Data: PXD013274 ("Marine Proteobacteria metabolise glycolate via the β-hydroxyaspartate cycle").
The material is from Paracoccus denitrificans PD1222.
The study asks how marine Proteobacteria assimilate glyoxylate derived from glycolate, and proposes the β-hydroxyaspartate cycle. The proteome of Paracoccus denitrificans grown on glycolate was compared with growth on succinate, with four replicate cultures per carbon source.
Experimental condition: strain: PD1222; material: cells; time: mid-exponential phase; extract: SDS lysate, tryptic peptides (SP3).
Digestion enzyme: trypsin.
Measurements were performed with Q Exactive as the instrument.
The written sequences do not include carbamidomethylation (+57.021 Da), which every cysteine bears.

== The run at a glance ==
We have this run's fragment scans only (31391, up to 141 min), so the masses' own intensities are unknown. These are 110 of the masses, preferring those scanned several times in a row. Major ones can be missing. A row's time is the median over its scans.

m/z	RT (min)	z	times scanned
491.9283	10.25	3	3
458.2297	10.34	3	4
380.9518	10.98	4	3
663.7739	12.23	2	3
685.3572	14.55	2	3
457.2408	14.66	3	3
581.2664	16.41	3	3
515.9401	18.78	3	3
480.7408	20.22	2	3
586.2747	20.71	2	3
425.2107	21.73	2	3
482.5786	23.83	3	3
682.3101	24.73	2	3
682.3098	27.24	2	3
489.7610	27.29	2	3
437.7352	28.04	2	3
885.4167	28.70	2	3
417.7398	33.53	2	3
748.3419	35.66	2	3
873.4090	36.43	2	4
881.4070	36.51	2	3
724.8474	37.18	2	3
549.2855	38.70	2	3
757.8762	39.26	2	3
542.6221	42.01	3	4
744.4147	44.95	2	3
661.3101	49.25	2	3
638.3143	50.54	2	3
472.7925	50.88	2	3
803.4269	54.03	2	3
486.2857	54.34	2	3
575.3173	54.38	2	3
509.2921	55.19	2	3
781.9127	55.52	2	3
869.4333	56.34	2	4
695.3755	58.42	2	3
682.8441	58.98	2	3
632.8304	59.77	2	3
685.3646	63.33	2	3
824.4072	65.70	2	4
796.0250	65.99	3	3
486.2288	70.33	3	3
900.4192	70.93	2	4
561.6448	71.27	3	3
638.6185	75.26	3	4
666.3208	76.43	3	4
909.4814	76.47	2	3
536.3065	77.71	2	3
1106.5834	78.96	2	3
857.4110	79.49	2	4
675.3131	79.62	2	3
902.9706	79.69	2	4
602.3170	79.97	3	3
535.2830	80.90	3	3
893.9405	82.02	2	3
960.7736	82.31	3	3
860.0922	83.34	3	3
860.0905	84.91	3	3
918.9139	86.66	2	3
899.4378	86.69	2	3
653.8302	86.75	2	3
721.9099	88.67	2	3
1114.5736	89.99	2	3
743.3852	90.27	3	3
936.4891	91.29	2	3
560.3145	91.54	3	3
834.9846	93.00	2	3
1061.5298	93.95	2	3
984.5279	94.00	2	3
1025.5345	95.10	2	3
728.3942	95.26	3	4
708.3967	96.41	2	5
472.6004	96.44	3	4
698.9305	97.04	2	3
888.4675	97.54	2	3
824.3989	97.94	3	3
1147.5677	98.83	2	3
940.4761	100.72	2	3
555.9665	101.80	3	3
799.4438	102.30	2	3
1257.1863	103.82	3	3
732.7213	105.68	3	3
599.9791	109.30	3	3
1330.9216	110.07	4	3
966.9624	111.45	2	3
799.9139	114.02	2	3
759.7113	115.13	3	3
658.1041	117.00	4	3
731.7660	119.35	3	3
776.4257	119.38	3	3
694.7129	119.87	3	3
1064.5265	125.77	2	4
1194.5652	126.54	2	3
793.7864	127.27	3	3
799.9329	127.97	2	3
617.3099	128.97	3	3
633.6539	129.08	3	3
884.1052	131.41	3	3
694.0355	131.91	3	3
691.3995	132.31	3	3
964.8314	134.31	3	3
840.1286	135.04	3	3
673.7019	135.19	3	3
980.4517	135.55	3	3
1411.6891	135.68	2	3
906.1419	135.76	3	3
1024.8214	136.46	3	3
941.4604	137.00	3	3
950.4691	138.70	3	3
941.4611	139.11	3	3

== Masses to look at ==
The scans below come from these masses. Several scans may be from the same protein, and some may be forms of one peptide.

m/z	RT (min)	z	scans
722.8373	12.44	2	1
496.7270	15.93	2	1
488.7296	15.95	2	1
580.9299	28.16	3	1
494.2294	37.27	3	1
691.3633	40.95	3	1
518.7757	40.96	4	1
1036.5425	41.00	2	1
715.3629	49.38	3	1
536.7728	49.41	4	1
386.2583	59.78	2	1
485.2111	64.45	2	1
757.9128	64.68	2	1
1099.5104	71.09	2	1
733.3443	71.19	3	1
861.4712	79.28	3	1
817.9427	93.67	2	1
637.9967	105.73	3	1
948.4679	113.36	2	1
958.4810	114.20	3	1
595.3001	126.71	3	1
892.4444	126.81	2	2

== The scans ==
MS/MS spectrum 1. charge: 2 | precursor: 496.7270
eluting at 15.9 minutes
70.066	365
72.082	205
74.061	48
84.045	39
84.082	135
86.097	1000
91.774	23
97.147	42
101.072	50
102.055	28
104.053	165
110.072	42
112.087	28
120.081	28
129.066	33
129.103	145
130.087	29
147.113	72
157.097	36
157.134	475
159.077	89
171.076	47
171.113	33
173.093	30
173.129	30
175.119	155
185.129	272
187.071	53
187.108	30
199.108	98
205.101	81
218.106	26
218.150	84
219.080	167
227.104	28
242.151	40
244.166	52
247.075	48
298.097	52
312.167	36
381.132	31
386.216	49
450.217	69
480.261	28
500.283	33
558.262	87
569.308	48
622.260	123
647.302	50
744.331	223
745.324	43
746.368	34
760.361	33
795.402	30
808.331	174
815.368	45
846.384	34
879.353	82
Assignment: LAGEGDAGM(ox)R
Estimated probability: 0.99
Source protein: Chaperone protein DnaJ (dnaJ, A1B4F0)
Annotated peaks: 84.045 = imm E-H2O, 86.097 = imm L/I, 101.072 = int. AG-CO, 102.055 = imm E, 104.053 = imm M, 112.087 = imm R-NH3, 129.066 = int. AG, 157.134 = a2, 159.077 = int. GE-CO, 175.119 = y1, 185.129 = b2, 187.071 = int. GE, 242.151 = b3, 386.216 = y4-CH4SO, 450.217 = y4, 558.262 = y6-CH4SO, 622.260 = y6, 744.331 = y8-CH4SO, 808.331 = y8, 815.368 = y9-CH4SO, 879.353 = y9

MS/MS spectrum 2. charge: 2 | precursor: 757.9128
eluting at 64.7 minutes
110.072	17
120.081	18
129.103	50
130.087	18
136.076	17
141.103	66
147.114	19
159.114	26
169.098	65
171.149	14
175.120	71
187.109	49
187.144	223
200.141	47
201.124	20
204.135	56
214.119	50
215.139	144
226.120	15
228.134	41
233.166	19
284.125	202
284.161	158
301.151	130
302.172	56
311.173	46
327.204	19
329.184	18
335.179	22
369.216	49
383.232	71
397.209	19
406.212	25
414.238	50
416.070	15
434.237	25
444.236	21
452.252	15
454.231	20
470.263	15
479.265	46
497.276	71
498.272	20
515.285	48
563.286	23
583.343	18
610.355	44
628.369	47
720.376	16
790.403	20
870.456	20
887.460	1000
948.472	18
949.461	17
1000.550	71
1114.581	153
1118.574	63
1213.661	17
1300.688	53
Assignment: TLSVNIPAGVETGTR
Estimated probability: 0.99
Source protein: Chaperone protein DnaJ (dnaJ, A1B4F0)
Annotated peaks: 141.103 = int. PA-CO, 159.114 = int. SV-CO, 169.098 = int. PA, 175.120 = y1, 187.109 = int. SV, 187.144 = a2, 200.141 = int. NI-CO, 201.124 = int. LS, 214.119 = int. VN, 215.139 = b2, 226.120 = int. PAG, 228.134 = int. NI, 284.161 = b3-H2O, 301.151 = int. SVN, 302.172 = b3, 327.204 = int. VNI, 383.232 = b4-H2O, 414.238 = int. LSVN, 434.237 = y4, 444.236 = y9 2+, 454.231 = int. PAGVE, 497.276 = b5-H2O, 515.285 = b5, 563.286 = y5, 610.355 = b6-H2O, 628.369 = b6, 790.403 = y8, 887.460 = y9, 1000.550 = y10, 1114.581 = y11, 1213.661 = y12, 1300.688 = y13

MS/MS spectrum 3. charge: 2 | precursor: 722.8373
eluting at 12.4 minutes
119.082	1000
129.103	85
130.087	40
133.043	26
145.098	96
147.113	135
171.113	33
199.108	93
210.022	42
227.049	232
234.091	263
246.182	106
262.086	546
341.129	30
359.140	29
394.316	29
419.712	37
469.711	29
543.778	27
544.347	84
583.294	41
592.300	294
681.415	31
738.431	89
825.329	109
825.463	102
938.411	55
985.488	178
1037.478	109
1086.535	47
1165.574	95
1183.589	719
Assignment: TCPTCSGHGQIVK
Estimated probability: 0.99
Source protein: Chaperone protein DnaJ (dnaJ, A1B4F0)
Annotated peaks: 129.103 = y1-H2O, 130.087 = y1-NH3, 133.043 = imm C(cam), 147.113 = y1, 171.113 = int. PT-CO, 199.108 = int. PT, 234.091 = a2, 246.182 = y2, 262.086 = b2, 341.129 = b3-H2O, 359.140 = b3, 543.778 = y10 2+, 544.347 = y5, 583.294 = y11-H2O 2+, 592.300 = y11 2+, 681.415 = y6, 738.431 = y7, 825.463 = y8, 985.488 = y9, 1086.535 = y10, 1165.574 = y11-H2O, 1183.589 = y11

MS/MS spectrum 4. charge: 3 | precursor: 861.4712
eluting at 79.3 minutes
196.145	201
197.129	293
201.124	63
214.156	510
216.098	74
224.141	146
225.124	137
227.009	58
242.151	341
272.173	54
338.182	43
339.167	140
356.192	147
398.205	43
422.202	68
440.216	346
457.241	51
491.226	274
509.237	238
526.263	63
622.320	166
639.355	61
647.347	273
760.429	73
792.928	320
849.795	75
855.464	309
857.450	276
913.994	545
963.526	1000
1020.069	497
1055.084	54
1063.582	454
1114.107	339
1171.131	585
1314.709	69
Assignment: QLNTSIVIENRPGAESILGATTAAR
Estimated probability: 0.90
Source protein: Uncharacterized protein UPF0065 (Pden_3221, A1B708)
Annotated peaks: 201.124 = int. SI, 214.156 = a2, 216.098 = int. NT, 224.141 = b2-H2O, 225.124 = b2-NH3, 242.151 = b2, 338.182 = b3-H2O, 339.167 = b3-NH3, 356.192 = b3, 440.216 = b4-NH3, 457.241 = b4, 526.263 = b5-H2O, 647.347 = y7, 760.429 = y8, 792.928 = y16 2+, 855.464 = p-H2O 3+, 857.450 = y17 2+, 913.994 = y18 2+, 963.526 = y19 2+, 1020.069 = y20 2+, 1063.582 = y21 2+, 1114.107 = y22 2+, 1171.131 = y23 2+, 1314.709 = y14

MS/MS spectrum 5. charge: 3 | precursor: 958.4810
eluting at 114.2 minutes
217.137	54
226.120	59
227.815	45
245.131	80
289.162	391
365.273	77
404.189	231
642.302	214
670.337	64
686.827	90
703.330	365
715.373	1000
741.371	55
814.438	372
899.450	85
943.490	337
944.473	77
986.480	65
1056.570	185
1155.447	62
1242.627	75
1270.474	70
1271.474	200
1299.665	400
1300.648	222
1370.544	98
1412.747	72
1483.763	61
Assignment: MLACQVPVSMTTAALGGEIEVPTIDGGR
Estimated probability: 0.99
Source protein: Chaperone protein DnaJ (dnaJ, A1B4F0)
Annotated peaks: 217.137 = a2, 245.131 = b2, 289.162 = y3, 404.189 = y4, 703.330 = b6, 715.373 = y7, 814.438 = y8, 899.450 = b8, 943.490 = y9, 944.473 = y19 2+, 986.480 = b9, 1056.570 = y10, 1242.627 = y12, 1299.665 = y13, 1412.747 = y14, 1483.763 = y15

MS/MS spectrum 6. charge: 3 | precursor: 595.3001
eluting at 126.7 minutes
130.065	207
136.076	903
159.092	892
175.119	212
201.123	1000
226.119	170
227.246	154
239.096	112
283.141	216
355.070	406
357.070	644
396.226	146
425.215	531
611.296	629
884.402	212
Assignment: DIPQGLLYSWWSYR
Estimated probability: 0.90
Source protein: Exodeoxyribonuclease III Xth (Pden_2372, A1B4L8)
Annotated peaks: 136.076 = imm Y, 159.092 = imm W, 175.119 = y1, 201.123 = a2, 226.119 = int. PQ, 283.141 = int. PQG, 396.226 = int. IPQG, 425.215 = y3, 611.296 = y4, 884.402 = y6

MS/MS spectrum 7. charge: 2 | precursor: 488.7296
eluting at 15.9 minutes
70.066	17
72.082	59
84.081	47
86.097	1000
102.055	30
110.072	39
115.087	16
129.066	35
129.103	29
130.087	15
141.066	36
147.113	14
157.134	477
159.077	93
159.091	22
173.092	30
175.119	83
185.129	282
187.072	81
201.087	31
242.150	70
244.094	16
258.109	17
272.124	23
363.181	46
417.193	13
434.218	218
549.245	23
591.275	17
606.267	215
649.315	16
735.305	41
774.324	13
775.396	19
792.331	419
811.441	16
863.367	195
Compared with scan 1, the neutral mass is about 15.99 Da lighter. Recurring here: scan 1's b2, b3 and y1. Shifted by that mass: scan 1's y4 to 434.218, y6 to 606.267, y8 to 792.331, y9 to 863.367.
Assignment: LAGEGDAGMR
Estimated probability: 0.99
Source protein: Chaperone protein DnaJ (dnaJ, A1B4F0)
Annotated peaks: 86.097 = imm L/I, 102.055 = imm E, 129.066 = int. AG, 157.134 = a2, 159.077 = int. GE-CO, 175.119 = y1, 185.129 = b2, 187.072 = int. GE, 242.150 = b3, 244.094 = int. GEG, 258.109 = int. AGE, 363.181 = y3, 417.193 = y4-NH3, 434.218 = y4, 549.245 = y5, 606.267 = y6, 735.305 = y7, 774.324 = y8-H2O, 792.331 = y8, 863.367 = y9

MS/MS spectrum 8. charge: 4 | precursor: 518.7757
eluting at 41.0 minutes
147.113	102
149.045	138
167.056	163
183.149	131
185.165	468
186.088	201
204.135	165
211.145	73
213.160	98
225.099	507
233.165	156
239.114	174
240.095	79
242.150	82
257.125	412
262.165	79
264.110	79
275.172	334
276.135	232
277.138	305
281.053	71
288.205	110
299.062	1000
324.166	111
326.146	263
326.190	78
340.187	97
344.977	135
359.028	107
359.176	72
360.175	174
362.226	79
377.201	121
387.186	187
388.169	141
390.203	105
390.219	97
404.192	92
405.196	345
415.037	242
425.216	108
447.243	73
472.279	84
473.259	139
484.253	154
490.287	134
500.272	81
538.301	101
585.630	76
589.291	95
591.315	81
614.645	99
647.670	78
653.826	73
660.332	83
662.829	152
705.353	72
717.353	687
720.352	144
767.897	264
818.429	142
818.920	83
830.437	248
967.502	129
Assignment: IVSHTPIEVEHLGAAQDAGK
Estimated probability: 0.99
Source protein: Exodeoxyribonuclease III Xth (Pden_2372, A1B4L8)
Annotated peaks: 147.113 = y1, 185.165 = a2, 204.135 = y2, 213.160 = b2, 242.150 = int. LGA, 275.172 = y3, 324.166 = int. VSH, 326.146 = int. SHT, 340.187 = int. PIE, 359.176 = y8 2+, 390.203 = y4, 425.216 = int. VSHT, 484.253 = y10 2+, 538.301 = b5, 589.291 = y6, 653.826 = y13-H2O 2+, 660.332 = y7, 662.829 = y13 2+, 705.353 = int. PIEVEH, 717.353 = y8, 767.897 = y15 2+, 818.429 = y16 2+, 830.437 = y9, 967.502 = y10

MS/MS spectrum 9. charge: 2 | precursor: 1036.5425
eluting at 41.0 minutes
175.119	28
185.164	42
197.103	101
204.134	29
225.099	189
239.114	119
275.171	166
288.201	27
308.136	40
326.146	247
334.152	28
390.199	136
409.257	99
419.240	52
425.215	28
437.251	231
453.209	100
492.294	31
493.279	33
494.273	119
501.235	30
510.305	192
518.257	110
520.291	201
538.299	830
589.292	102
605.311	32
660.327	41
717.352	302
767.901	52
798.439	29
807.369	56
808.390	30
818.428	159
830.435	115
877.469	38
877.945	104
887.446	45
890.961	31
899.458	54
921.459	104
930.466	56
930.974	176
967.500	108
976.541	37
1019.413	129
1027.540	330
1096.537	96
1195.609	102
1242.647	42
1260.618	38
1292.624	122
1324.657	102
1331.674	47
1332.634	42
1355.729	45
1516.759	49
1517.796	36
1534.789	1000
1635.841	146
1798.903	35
Same neutral mass as scan 8, in a different charge state and at about the same time. Shared peaks include scan 8's y4, y6, y7, y8, y9, y10, y15 2+ and y16 2+.
Assignment: IVSHTPIEVEHLGAAQDAGK
Estimated probability: 0.99
Source protein: Exodeoxyribonuclease III Xth (Pden_2372, A1B4L8)
Annotated peaks: 185.164 = a2, 197.103 = int. SH-CO, 204.134 = y2, 225.099 = int. SH, 239.114 = int. HT, 275.171 = y3, 308.136 = int. SHT-H2O, 326.146 = int. SHT, 390.199 = y4, 409.257 = a4, 419.240 = b4-H2O, 425.215 = int. VSHT, 437.251 = b4, 501.235 = y5-NH3, 510.305 = a5, 518.257 = y5, 520.291 = b5-H2O, 538.299 = b5, 589.292 = y6, 660.327 = y7, 717.352 = y8, 767.901 = y15 2+, 818.428 = y16 2+, 830.435 = y9, 877.469 = b8, 877.945 = y17-H2O 2+, 899.458 = b17 2+, 921.459 = y18-H2O 2+, 930.466 = y18 2+, 967.500 = y10, 976.541 = b9, 1027.540 = p-H2O 2+, 1096.537 = y11, 1195.609 = y12, 1242.647 = b11, 1324.657 = y13, 1355.729 = b12, 1516.759 = y15-H2O, 1534.789 = y15, 1635.841 = y16

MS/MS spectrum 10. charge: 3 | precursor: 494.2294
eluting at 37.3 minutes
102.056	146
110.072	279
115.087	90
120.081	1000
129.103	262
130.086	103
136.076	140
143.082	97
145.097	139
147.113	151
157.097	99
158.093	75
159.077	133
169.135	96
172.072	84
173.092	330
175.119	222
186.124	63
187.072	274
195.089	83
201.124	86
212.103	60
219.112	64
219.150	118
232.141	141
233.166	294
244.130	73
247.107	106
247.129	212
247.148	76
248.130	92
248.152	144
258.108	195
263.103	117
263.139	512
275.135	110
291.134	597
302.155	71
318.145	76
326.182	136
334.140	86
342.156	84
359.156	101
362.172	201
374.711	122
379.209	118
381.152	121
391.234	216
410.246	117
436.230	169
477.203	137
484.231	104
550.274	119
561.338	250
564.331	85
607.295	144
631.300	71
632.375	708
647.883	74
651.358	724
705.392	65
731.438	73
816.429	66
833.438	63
Assignment: FGHAAFENGGGGFGR
Estimated probability: 0.99
Source protein: Chaperone protein DnaJ (dnaJ, A1B4F0)
Annotated peaks: 102.056 = imm E, 110.072 = imm H, 120.081 = imm F, 158.093 = y1-NH3, 172.072 = int. GGG, 175.119 = y1, 232.141 = y2, 247.129 = y5 2+, 342.156 = b3, 379.209 = y3, 436.230 = y4, 484.231 = b5, 550.274 = y6, 607.295 = y7, 631.300 = b6

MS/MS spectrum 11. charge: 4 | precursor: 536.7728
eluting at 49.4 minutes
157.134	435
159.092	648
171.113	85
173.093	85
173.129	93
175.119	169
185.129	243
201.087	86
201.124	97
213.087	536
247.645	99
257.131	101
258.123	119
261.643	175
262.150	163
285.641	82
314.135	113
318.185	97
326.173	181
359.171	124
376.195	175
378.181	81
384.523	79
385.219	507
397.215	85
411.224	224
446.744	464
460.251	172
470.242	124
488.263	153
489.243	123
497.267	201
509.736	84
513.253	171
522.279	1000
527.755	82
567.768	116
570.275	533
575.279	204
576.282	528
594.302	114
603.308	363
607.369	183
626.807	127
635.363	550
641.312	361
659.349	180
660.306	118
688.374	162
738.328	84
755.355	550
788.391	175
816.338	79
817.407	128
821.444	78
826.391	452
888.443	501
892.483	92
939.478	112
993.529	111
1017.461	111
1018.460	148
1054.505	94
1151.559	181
Assignment: RLDHIWATPDIANAGHNSR
Estimated probability: 0.99
Source protein: Exodeoxyribonuclease III Xth (Pden_2372, A1B4L8)
Annotated peaks: 157.134 = int. IA-CO, 159.092 = imm W, 173.093 = int. AT, 175.119 = y1, 185.129 = int. IA, 213.087 = int. PD, 257.131 = y4 2+, 258.123 = int. WA, 261.643 = b4 2+, 262.150 = y2, 285.641 = y5 2+, 314.135 = int. TPD, 318.185 = b5 2+, 326.173 = int. PDI, 359.171 = y3-NH3, 376.195 = y3, 378.181 = y7 2+, 384.523 = y11 3+, 385.219 = b3, 411.224 = b6 2+, 446.744 = b7 2+, 470.242 = y9 2+, 488.263 = b8-H2O 2+, 497.267 = b8 2+, 513.253 = y4, 522.279 = b4, 527.755 = y10 2+, 567.768 = y11-NH3 2+, 570.275 = y5, 576.282 = y11 2+, 594.302 = b10-H2O 2+, 603.308 = b10 2+, 607.369 = a5, 626.807 = y12 2+, 635.363 = b5, 641.312 = y6, 738.328 = y7-NH3, 755.355 = y7, 821.444 = b6, 826.391 = y8, 892.483 = b7, 939.478 = y9, 993.529 = b8, 1054.505 = y10, 1151.559 = y11

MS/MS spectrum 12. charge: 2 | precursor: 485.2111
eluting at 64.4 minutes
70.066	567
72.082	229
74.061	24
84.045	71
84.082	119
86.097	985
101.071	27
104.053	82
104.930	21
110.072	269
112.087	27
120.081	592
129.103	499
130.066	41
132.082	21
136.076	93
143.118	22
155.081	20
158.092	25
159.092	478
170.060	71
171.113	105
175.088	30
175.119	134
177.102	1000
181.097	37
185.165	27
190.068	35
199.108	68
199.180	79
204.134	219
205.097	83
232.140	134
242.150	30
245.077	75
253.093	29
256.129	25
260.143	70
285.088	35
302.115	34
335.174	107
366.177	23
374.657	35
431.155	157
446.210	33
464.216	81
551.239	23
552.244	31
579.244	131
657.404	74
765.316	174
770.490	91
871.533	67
Assignment: GFWDEMKG
Estimated probability: 0.99
Source protein: Chaperone protein DnaJ (dnaJ, A1B4F0)
Annotated peaks: 84.045 = imm E-H2O, 84.082 = imm K-NH3, 104.053 = imm M, 120.081 = imm F, 159.092 = imm W, 177.102 = a2, 204.134 = y2, 205.097 = b2, 335.174 = y3, 431.155 = int. WDE, 446.210 = y4-H2O, 464.216 = y4, 579.244 = y5, 765.316 = y6

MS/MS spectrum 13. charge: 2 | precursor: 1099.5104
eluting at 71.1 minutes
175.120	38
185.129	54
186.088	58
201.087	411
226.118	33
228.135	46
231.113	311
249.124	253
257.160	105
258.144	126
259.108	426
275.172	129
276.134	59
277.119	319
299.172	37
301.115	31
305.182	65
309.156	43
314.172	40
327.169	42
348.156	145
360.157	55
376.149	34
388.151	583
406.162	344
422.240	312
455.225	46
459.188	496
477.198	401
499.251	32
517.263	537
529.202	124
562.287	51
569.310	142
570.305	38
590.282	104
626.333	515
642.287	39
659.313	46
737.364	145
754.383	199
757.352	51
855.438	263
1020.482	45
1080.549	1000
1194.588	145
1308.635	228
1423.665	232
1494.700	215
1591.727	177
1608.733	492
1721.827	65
Assignment: EFEAINADNNPQTQGFFQK
Estimated probability: 0.99
Source protein: Chaperone protein DnaJ (dnaJ, A1B4F0)
Annotated peaks: 185.129 = int. AI, 186.088 = int. NA, 201.087 = int. EA, 226.118 = int. PQ, 228.135 = int. IN, 249.124 = a2, 257.160 = y2-H2O, 258.144 = y2-NH3, 259.108 = b2-H2O, 275.172 = y2, 276.134 = int. FQ, 277.119 = b2, 299.172 = int. AIN, 301.115 = int. NAD, 309.156 = int. PQT-H2O, 314.172 = int. EAI, 327.169 = int. PQT, 348.156 = int. FEA, 388.151 = b3-H2O, 406.162 = b3, 422.240 = y3, 455.225 = int. PQTQ, 459.188 = b4-H2O, 477.198 = b4, 562.287 = a5, 569.310 = y4, 590.282 = b5, 626.333 = y5, 659.313 = int. PQTQGF, 737.364 = y6-NH3, 754.383 = y6, 757.352 = b7-H2O, 855.438 = y7, 1080.549 = y9, 1194.588 = y10, 1308.635 = y11, 1423.665 = y12, 1494.700 = y13, 1591.727 = y14-NH3, 1608.733 = y14, 1721.827 = y15

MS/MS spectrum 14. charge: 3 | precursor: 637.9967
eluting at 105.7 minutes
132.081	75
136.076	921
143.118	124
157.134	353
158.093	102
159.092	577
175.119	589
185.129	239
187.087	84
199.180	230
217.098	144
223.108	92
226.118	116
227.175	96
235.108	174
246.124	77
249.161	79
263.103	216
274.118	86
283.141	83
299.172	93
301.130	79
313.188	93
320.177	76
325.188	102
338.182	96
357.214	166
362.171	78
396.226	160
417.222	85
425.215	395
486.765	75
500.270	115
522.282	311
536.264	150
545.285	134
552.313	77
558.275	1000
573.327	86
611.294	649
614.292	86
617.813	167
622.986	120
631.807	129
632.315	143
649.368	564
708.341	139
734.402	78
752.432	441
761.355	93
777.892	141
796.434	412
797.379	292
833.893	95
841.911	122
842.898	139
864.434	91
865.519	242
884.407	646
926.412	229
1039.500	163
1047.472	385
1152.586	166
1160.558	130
Compared with scan 6, the neutral mass is about 128.09 Da heavier. Recurring here: that scan's y1, y3, y4 and y6.
Assignment: KDIPQGLLYSWWSYR
Estimated probability: 0.99
Source protein: Exodeoxyribonuclease III Xth (Pden_2372, A1B4L8)
Annotated peaks: 136.076 = imm Y, 158.093 = y1-NH3, 159.092 = imm W, 175.119 = y1, 199.180 = int. LL-CO, 226.118 = b2-H2O, 227.175 = int. LL, 246.124 = int. SW-CO, 274.118 = int. SW, 283.141 = int. PQG, 299.172 = int. QGL, 320.177 = b6 2+, 338.182 = y2, 357.214 = b3, 396.226 = int. IPQG, 425.215 = y3, 611.294 = y4, 632.315 = p-NH3 3+, 752.432 = b7, 797.379 = y5, 865.519 = b8, 884.407 = y6, 1047.472 = y7, 1160.558 = y8
Likely also present: FDVVYHLLSMYQNQR [z=3] - 263.103 = b2, 362.171 = b3, 417.222 = y3, 708.341 = y5, 926.412 = y7, 1039.500 = y8, 1152.586 = y9

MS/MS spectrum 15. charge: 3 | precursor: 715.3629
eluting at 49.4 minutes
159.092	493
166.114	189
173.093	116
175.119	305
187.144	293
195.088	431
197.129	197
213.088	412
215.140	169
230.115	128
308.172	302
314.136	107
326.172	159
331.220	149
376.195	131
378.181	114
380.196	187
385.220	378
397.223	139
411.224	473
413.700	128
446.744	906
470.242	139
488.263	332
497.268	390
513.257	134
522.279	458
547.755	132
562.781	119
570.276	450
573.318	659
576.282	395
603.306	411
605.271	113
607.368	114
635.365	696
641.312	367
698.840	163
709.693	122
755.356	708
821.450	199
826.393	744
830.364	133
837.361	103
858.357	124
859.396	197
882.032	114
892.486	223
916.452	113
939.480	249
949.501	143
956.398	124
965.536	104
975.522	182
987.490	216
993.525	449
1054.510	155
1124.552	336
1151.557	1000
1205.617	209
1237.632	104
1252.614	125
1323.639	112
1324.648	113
The same neutral mass as scan 11, at another charge and at about the same time. The peaks in common include that scan's y7, y7 2+, y8, y9, y9 2+, y10, y11 and y11 2+.
Assignment: RLDHIWATPDIANAGHNSR
Estimated probability: 0.99
Source protein: Exodeoxyribonuclease III Xth (Pden_2372, A1B4L8)
Annotated peaks: 159.092 = imm W, 173.093 = int. AT, 175.119 = y1, 195.088 = int. GH, 213.088 = int. PD, 314.136 = int. TPD, 326.172 = int. PDI, 376.195 = y3, 378.181 = y7 2+, 385.220 = b3, 411.224 = b6 2+, 413.700 = y8 2+, 446.744 = b7 2+, 470.242 = y9 2+, 488.263 = b8-H2O 2+, 497.268 = b8 2+, 513.257 = y4, 522.279 = b4, 570.276 = y5, 576.282 = y11 2+, 603.306 = b10 2+, 607.368 = a5, 635.365 = b5, 641.312 = y6, 709.693 = p-NH3 3+, 755.356 = y7, 821.450 = b6, 826.393 = y8, 892.486 = b7, 939.480 = y9, 965.536 = a8, 975.522 = b8-H2O, 993.525 = b8, 1054.510 = y10, 1151.557 = y11, 1205.617 = b10, 1252.614 = y12, 1323.639 = y13, 1324.648 = y13 isotope

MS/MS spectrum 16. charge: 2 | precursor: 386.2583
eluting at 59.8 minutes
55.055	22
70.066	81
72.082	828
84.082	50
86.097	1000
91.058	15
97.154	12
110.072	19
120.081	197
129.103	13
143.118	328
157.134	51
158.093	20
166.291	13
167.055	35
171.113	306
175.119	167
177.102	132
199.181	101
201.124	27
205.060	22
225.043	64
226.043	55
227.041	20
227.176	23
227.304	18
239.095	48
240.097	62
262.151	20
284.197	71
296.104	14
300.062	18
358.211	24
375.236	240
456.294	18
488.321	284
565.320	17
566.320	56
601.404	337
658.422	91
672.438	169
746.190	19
Assignment: LGLLISR
Estimated probability: 0.50
Alternatives: VALISLR - 0.45
Another sequence also explains some of the peaks.
Source protein: Transcriptional regulator, LysR family (Pden_3454, A1B7N1), if the peptide is right
Annotated peaks for the leading candidate: 86.097 = imm L/I, 143.118 = a2, 158.093 = y1-NH3, 171.113 = b2, 175.119 = y1, 199.181 = int. LL-CO, 201.124 = int. IS, 227.176 = int. LL, 262.151 = y2, 284.197 = b3, 358.211 = y3-NH3, 375.236 = y3, 488.321 = y4, 601.404 = y5, 658.422 = y6

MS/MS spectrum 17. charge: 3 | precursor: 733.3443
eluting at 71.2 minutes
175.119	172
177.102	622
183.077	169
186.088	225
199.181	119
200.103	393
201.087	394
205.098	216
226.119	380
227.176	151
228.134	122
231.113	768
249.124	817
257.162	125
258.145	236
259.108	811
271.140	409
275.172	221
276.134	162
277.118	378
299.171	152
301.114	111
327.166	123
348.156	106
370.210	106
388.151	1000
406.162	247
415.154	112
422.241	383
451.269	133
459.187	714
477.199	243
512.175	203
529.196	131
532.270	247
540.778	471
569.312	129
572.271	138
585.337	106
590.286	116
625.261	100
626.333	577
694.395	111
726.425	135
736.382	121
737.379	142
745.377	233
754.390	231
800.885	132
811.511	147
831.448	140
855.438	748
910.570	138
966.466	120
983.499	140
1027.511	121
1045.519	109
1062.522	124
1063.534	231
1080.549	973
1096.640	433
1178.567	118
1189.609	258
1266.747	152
The same neutral mass as scan 13, in a different charge state and at about the same time. Shared peaks include scan 13's b5, y2, y3, y4, y5, y6, y7 and y9.
Assignment: EFEAINADNNPQTQGFFQK
Estimated probability: 0.99
Source protein: Chaperone protein DnaJ (dnaJ, A1B4F0)
Annotated peaks: 177.102 = int. GF-CO, 183.077 = int. EA-H2O, 186.088 = int. NA, 201.087 = int. EA, 205.098 = int. GF, 226.119 = int. PQ, 228.134 = int. IN, 249.124 = a2, 257.162 = y2-H2O, 258.145 = y2-NH3, 259.108 = b2-H2O, 275.172 = y2, 276.134 = int. FQ, 277.118 = b2, 299.171 = int. AIN, 301.114 = int. NAD, 327.166 = int. PQT, 348.156 = int. FEA, 370.210 = int. AINA, 388.151 = b3-H2O, 406.162 = b3, 422.241 = y3, 459.187 = b4-H2O, 477.199 = b4, 532.270 = y9-NH3 2+, 540.778 = y9 2+, 569.312 = y4, 572.271 = b5-H2O, 590.286 = b5, 626.333 = y5, 754.390 = y6, 855.438 = y7, 966.466 = y8-NH3, 983.499 = y8, 1080.549 = y9

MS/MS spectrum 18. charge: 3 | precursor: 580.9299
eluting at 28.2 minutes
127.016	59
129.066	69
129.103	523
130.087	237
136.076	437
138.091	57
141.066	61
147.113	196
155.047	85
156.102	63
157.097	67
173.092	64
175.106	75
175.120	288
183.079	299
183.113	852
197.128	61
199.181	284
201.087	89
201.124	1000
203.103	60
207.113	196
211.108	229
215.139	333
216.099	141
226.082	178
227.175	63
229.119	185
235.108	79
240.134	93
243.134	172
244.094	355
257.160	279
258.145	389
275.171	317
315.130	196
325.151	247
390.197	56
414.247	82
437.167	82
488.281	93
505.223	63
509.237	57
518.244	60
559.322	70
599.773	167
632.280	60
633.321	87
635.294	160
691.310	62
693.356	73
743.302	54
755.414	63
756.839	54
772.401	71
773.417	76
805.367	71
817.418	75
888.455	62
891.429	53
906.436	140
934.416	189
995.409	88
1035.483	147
Assignment: EVNEAYECLKDDQK
Estimated probability: 0.99
Source protein: Chaperone protein DnaJ (dnaJ, A1B4F0)
Annotated peaks: 129.103 = y1-H2O, 130.087 = y1-NH3, 136.076 = imm Y, 138.091 = y2 2+, 147.113 = y1, 173.092 = int. EA-CO, 183.079 = int. EA-H2O, 201.087 = int. EA, 201.124 = a2, 207.113 = int. AY-CO, 211.108 = b2-H2O, 216.099 = int. NE-CO, 226.082 = int. NE-H2O, 229.119 = b2, 235.108 = int. AY, 244.094 = int. NE, 257.160 = y2-H2O, 258.145 = y2-NH3, 275.171 = y2, 315.130 = int. NEA, 325.151 = b3-H2O, 390.197 = y3, 505.223 = y4, 509.237 = y8-H2O 2+, 518.244 = y8 2+, 599.773 = y9 2+, 633.321 = y5, 635.294 = y10 2+, 691.310 = y11-NH3 2+, 756.839 = y12 2+, 906.436 = y7, 1035.483 = y8

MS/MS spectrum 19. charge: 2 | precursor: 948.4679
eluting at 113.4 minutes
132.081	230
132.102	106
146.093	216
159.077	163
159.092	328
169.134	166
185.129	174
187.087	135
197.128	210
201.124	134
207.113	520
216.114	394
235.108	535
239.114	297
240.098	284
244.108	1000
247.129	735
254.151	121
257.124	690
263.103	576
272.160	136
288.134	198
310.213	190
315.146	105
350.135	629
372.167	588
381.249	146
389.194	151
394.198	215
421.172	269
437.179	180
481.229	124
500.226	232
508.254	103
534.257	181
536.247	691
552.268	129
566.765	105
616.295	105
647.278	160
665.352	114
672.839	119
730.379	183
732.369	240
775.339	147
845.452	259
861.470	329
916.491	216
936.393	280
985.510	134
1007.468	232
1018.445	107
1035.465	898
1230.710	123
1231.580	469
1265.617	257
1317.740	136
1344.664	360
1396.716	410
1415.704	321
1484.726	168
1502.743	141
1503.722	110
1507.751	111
Assignment: GWQQPSDHVPVLASFDL
Estimated probability: 0.99
Source protein: Exodeoxyribonuclease III Xth (Pden_2372, A1B4L8)
Annotated peaks: 132.102 = y1, 159.077 = int. AS, 159.092 = imm W, 169.134 = int. VP-CO, 185.129 = int. LA, 197.128 = int. VP, 207.113 = int. SF-CO, 216.114 = a2, 235.108 = int. SF, 244.108 = b2, 247.129 = y2, 254.151 = int. LAS-H2O, 257.124 = int. QQ, 263.103 = int. FD, 272.160 = int. LAS, 310.213 = int. PVL, 315.146 = int. WQ, 350.135 = int. SFD, 372.167 = b3, 381.249 = int. PVLA, 394.198 = y3, 421.172 = int. ASFD, 437.179 = int. PSDH, 481.229 = y4, 500.226 = b4, 534.257 = y5-H2O, 536.247 = int. PSDHV, 552.268 = y5, 566.765 = b10 2+, 616.295 = b11 2+, 665.352 = y6, 672.839 = b12 2+, 861.470 = y8, 936.393 = b8, 1007.468 = a9, 1018.445 = b9-NH3, 1035.465 = b9, 1231.580 = b11, 1344.664 = b12, 1396.716 = y13, 1415.704 = b13, 1484.726 = b14-H2O, 1502.743 = b14, 1507.751 = y14-NH3

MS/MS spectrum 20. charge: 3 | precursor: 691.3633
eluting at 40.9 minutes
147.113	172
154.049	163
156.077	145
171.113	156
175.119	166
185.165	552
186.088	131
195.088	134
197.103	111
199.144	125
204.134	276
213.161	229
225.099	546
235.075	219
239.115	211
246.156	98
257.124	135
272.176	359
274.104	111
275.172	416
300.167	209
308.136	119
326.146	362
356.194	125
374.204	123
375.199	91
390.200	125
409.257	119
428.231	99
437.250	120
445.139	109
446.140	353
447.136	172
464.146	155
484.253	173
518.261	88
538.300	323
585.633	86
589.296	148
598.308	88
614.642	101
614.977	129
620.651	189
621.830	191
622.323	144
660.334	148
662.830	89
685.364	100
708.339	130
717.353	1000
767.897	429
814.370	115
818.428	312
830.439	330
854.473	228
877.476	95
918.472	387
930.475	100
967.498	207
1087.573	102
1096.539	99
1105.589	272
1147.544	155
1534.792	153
Same neutral mass as scan 9, in a different charge state and at about the same time. Recurring here: that scan's y8, y9, y10, y11, y15, y15 2+, y16 2+ and y18 2+.
Assignment: IVSHTPIEVEHLGAAQDAGK
Estimated probability: 0.99
Source protein: Exodeoxyribonuclease III Xth (Pden_2372, A1B4L8)
Annotated peaks: 147.113 = y1, 171.113 = int. LG, 185.165 = a2, 197.103 = int. SH-CO, 204.134 = y2, 213.161 = b2, 225.099 = int. SH, 239.115 = int. HT, 275.172 = y3, 308.136 = int. SHT-H2O, 326.146 = int. SHT, 390.200 = y4, 409.257 = a4, 437.250 = b4, 484.253 = y10 2+, 518.261 = y5, 538.300 = b5, 589.296 = y6, 598.308 = y12 2+, 620.651 = y18 3+, 621.830 = b11 2+, 660.334 = y7, 662.830 = y13 2+, 685.364 = p-H2O 3+, 717.353 = y8, 767.897 = y15 2+, 818.428 = y16 2+, 830.439 = y9, 877.476 = b8, 930.475 = y18 2+, 967.498 = y10, 1087.573 = b10-H2O, 1096.539 = y11, 1105.589 = b10, 1534.792 = y15

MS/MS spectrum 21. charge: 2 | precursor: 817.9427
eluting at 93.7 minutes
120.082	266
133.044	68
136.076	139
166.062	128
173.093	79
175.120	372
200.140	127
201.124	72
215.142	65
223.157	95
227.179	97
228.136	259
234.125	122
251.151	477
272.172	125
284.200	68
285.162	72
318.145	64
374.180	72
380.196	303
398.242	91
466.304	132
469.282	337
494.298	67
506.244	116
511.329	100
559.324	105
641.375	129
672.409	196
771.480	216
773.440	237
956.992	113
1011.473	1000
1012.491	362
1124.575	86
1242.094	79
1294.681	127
Assignment: NLLGLLPPADTEEPR
Estimated probability: 0.99
Source protein: Transcriptional regulator, LysR family (Pden_3454, A1B7N1)
Annotated peaks: 175.120 = y1, 200.140 = a2, 228.136 = b2, 272.172 = y2, 284.200 = int. LLG, 398.242 = b4, 494.298 = b5-NH3, 506.244 = y9 2+, 511.329 = b5, 1011.473 = y9, 1124.575 = y10, 1294.681 = y12

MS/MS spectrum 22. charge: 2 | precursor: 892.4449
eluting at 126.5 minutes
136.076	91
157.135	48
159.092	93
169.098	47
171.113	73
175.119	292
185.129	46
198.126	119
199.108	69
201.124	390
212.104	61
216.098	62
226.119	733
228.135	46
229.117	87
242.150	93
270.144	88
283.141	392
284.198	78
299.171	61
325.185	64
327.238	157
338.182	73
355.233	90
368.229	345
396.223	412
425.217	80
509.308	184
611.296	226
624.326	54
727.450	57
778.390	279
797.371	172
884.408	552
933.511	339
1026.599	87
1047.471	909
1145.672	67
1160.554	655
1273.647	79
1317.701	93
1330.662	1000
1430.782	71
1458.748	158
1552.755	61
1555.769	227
The same neutral mass as scan 6, at another charge and at about the same time. Shared peaks include scan 6's y1, y3, y4 and y6.
Assignment: DIPQGLLYSWWSYR
Estimated probability: 0.99
Source protein: Exodeoxyribonuclease III Xth (Pden_2372, A1B4L8)
Annotated peaks: 136.076 = imm Y, 159.092 = imm W, 171.113 = int. GL, 175.119 = y1, 198.126 = int. PQ-CO, 201.124 = a2, 226.119 = int. PQ, 229.117 = b2, 283.141 = int. PQG, 284.198 = int. GLL, 299.171 = int. QGL, 338.182 = y2, 396.223 = int. IPQG, 425.217 = y3, 509.308 = int. PQGLL, 611.296 = y4, 778.390 = y12 2+, 797.371 = y5, 884.408 = y6, 1047.471 = y7, 1160.554 = y8, 1273.647 = y9, 1330.662 = y10, 1555.769 = y12
Likely also present: IAGLIGDLVPAEAAFSLK [z=2] - 185.129 = b2, 242.150 = b3, 355.233 = b4, 933.511 = y9, 1317.701 = y13

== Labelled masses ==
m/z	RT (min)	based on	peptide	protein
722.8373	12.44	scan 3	TCPTCSGHGQIVK	dnaJ
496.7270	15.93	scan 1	LAGEGDAGM(ox)R	dnaJ
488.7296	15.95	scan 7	LAGEGDAGMR	dnaJ
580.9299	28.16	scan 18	EVNEAYECLKDDQK	dnaJ
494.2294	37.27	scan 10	FGHAAFENGGGGFGR	dnaJ
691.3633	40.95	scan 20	IVSHTPIEVEHLGAAQDAGK	Exodeoxyribonuclease III Xth (A1B4L8)
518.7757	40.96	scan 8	IVSHTPIEVEHLGAAQDAGK	Exodeoxyribonuclease III Xth (A1B4L8)
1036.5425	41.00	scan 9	IVSHTPIEVEHLGAAQDAGK	Exodeoxyribonuclease III Xth (A1B4L8)
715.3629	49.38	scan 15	RLDHIWATPDIANAGHNSR	Exodeoxyribonuclease III Xth (A1B4L8)
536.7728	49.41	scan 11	RLDHIWATPDIANAGHNSR	Exodeoxyribonuclease III Xth (A1B4L8)
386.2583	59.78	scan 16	LGLLISR (uncertain)	Transcriptional regulator, LysR family (A1B7N1), if the peptide is right
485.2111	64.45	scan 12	GFWDEMKG	dnaJ
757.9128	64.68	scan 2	TLSVNIPAGVETGTR	dnaJ
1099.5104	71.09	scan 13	EFEAINADNNPQTQGFFQK	dnaJ
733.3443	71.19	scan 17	EFEAINADNNPQTQGFFQK	dnaJ
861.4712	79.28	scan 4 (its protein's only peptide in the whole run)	QLNTSIVIENRPGAESILGATTAAR	Uncharacterized protein UPF0065 (A1B708) (rests on one peptide)
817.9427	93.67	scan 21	NLLGLLPPADTEEPR	Transcriptional regulator, LysR family (A1B7N1)
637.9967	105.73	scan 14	KDIPQGLLYSWWSYR	Exodeoxyribonuclease III Xth (A1B4L8)
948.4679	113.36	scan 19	GWQQPSDHVPVLASFDL	Exodeoxyribonuclease III Xth (A1B4L8)
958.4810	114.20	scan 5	MLACQVPVSMTTAALGGEIEVPTIDGGR	dnaJ
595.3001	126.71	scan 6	DIPQGLLYSWWSYR	Exodeoxyribonuclease III Xth (A1B4L8)
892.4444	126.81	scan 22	DIPQGLLYSWWSYR	Exodeoxyribonuclease III Xth (A1B4L8)

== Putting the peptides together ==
- Scans 1, 2, 3, 5, 7, 10, 12, 13, 17 and 18: 8 peptides of Chaperone protein DnaJ (dnaJ, A1B4F0). These scans cover residues 49-62, 69-83, 189-201, 218-232, 235-244, 269-296, 356-374 and 377-384 of its 384 residues.
- Scans 6, 8, 9, 11, 14, 15, 19, 20 and 22: 5 peptides of Exodeoxyribonuclease III Xth (Pden_2372, A1B4L8). These scans cover residues 168-187, 194-208, 220-238 and 245-261 of its 261 residues.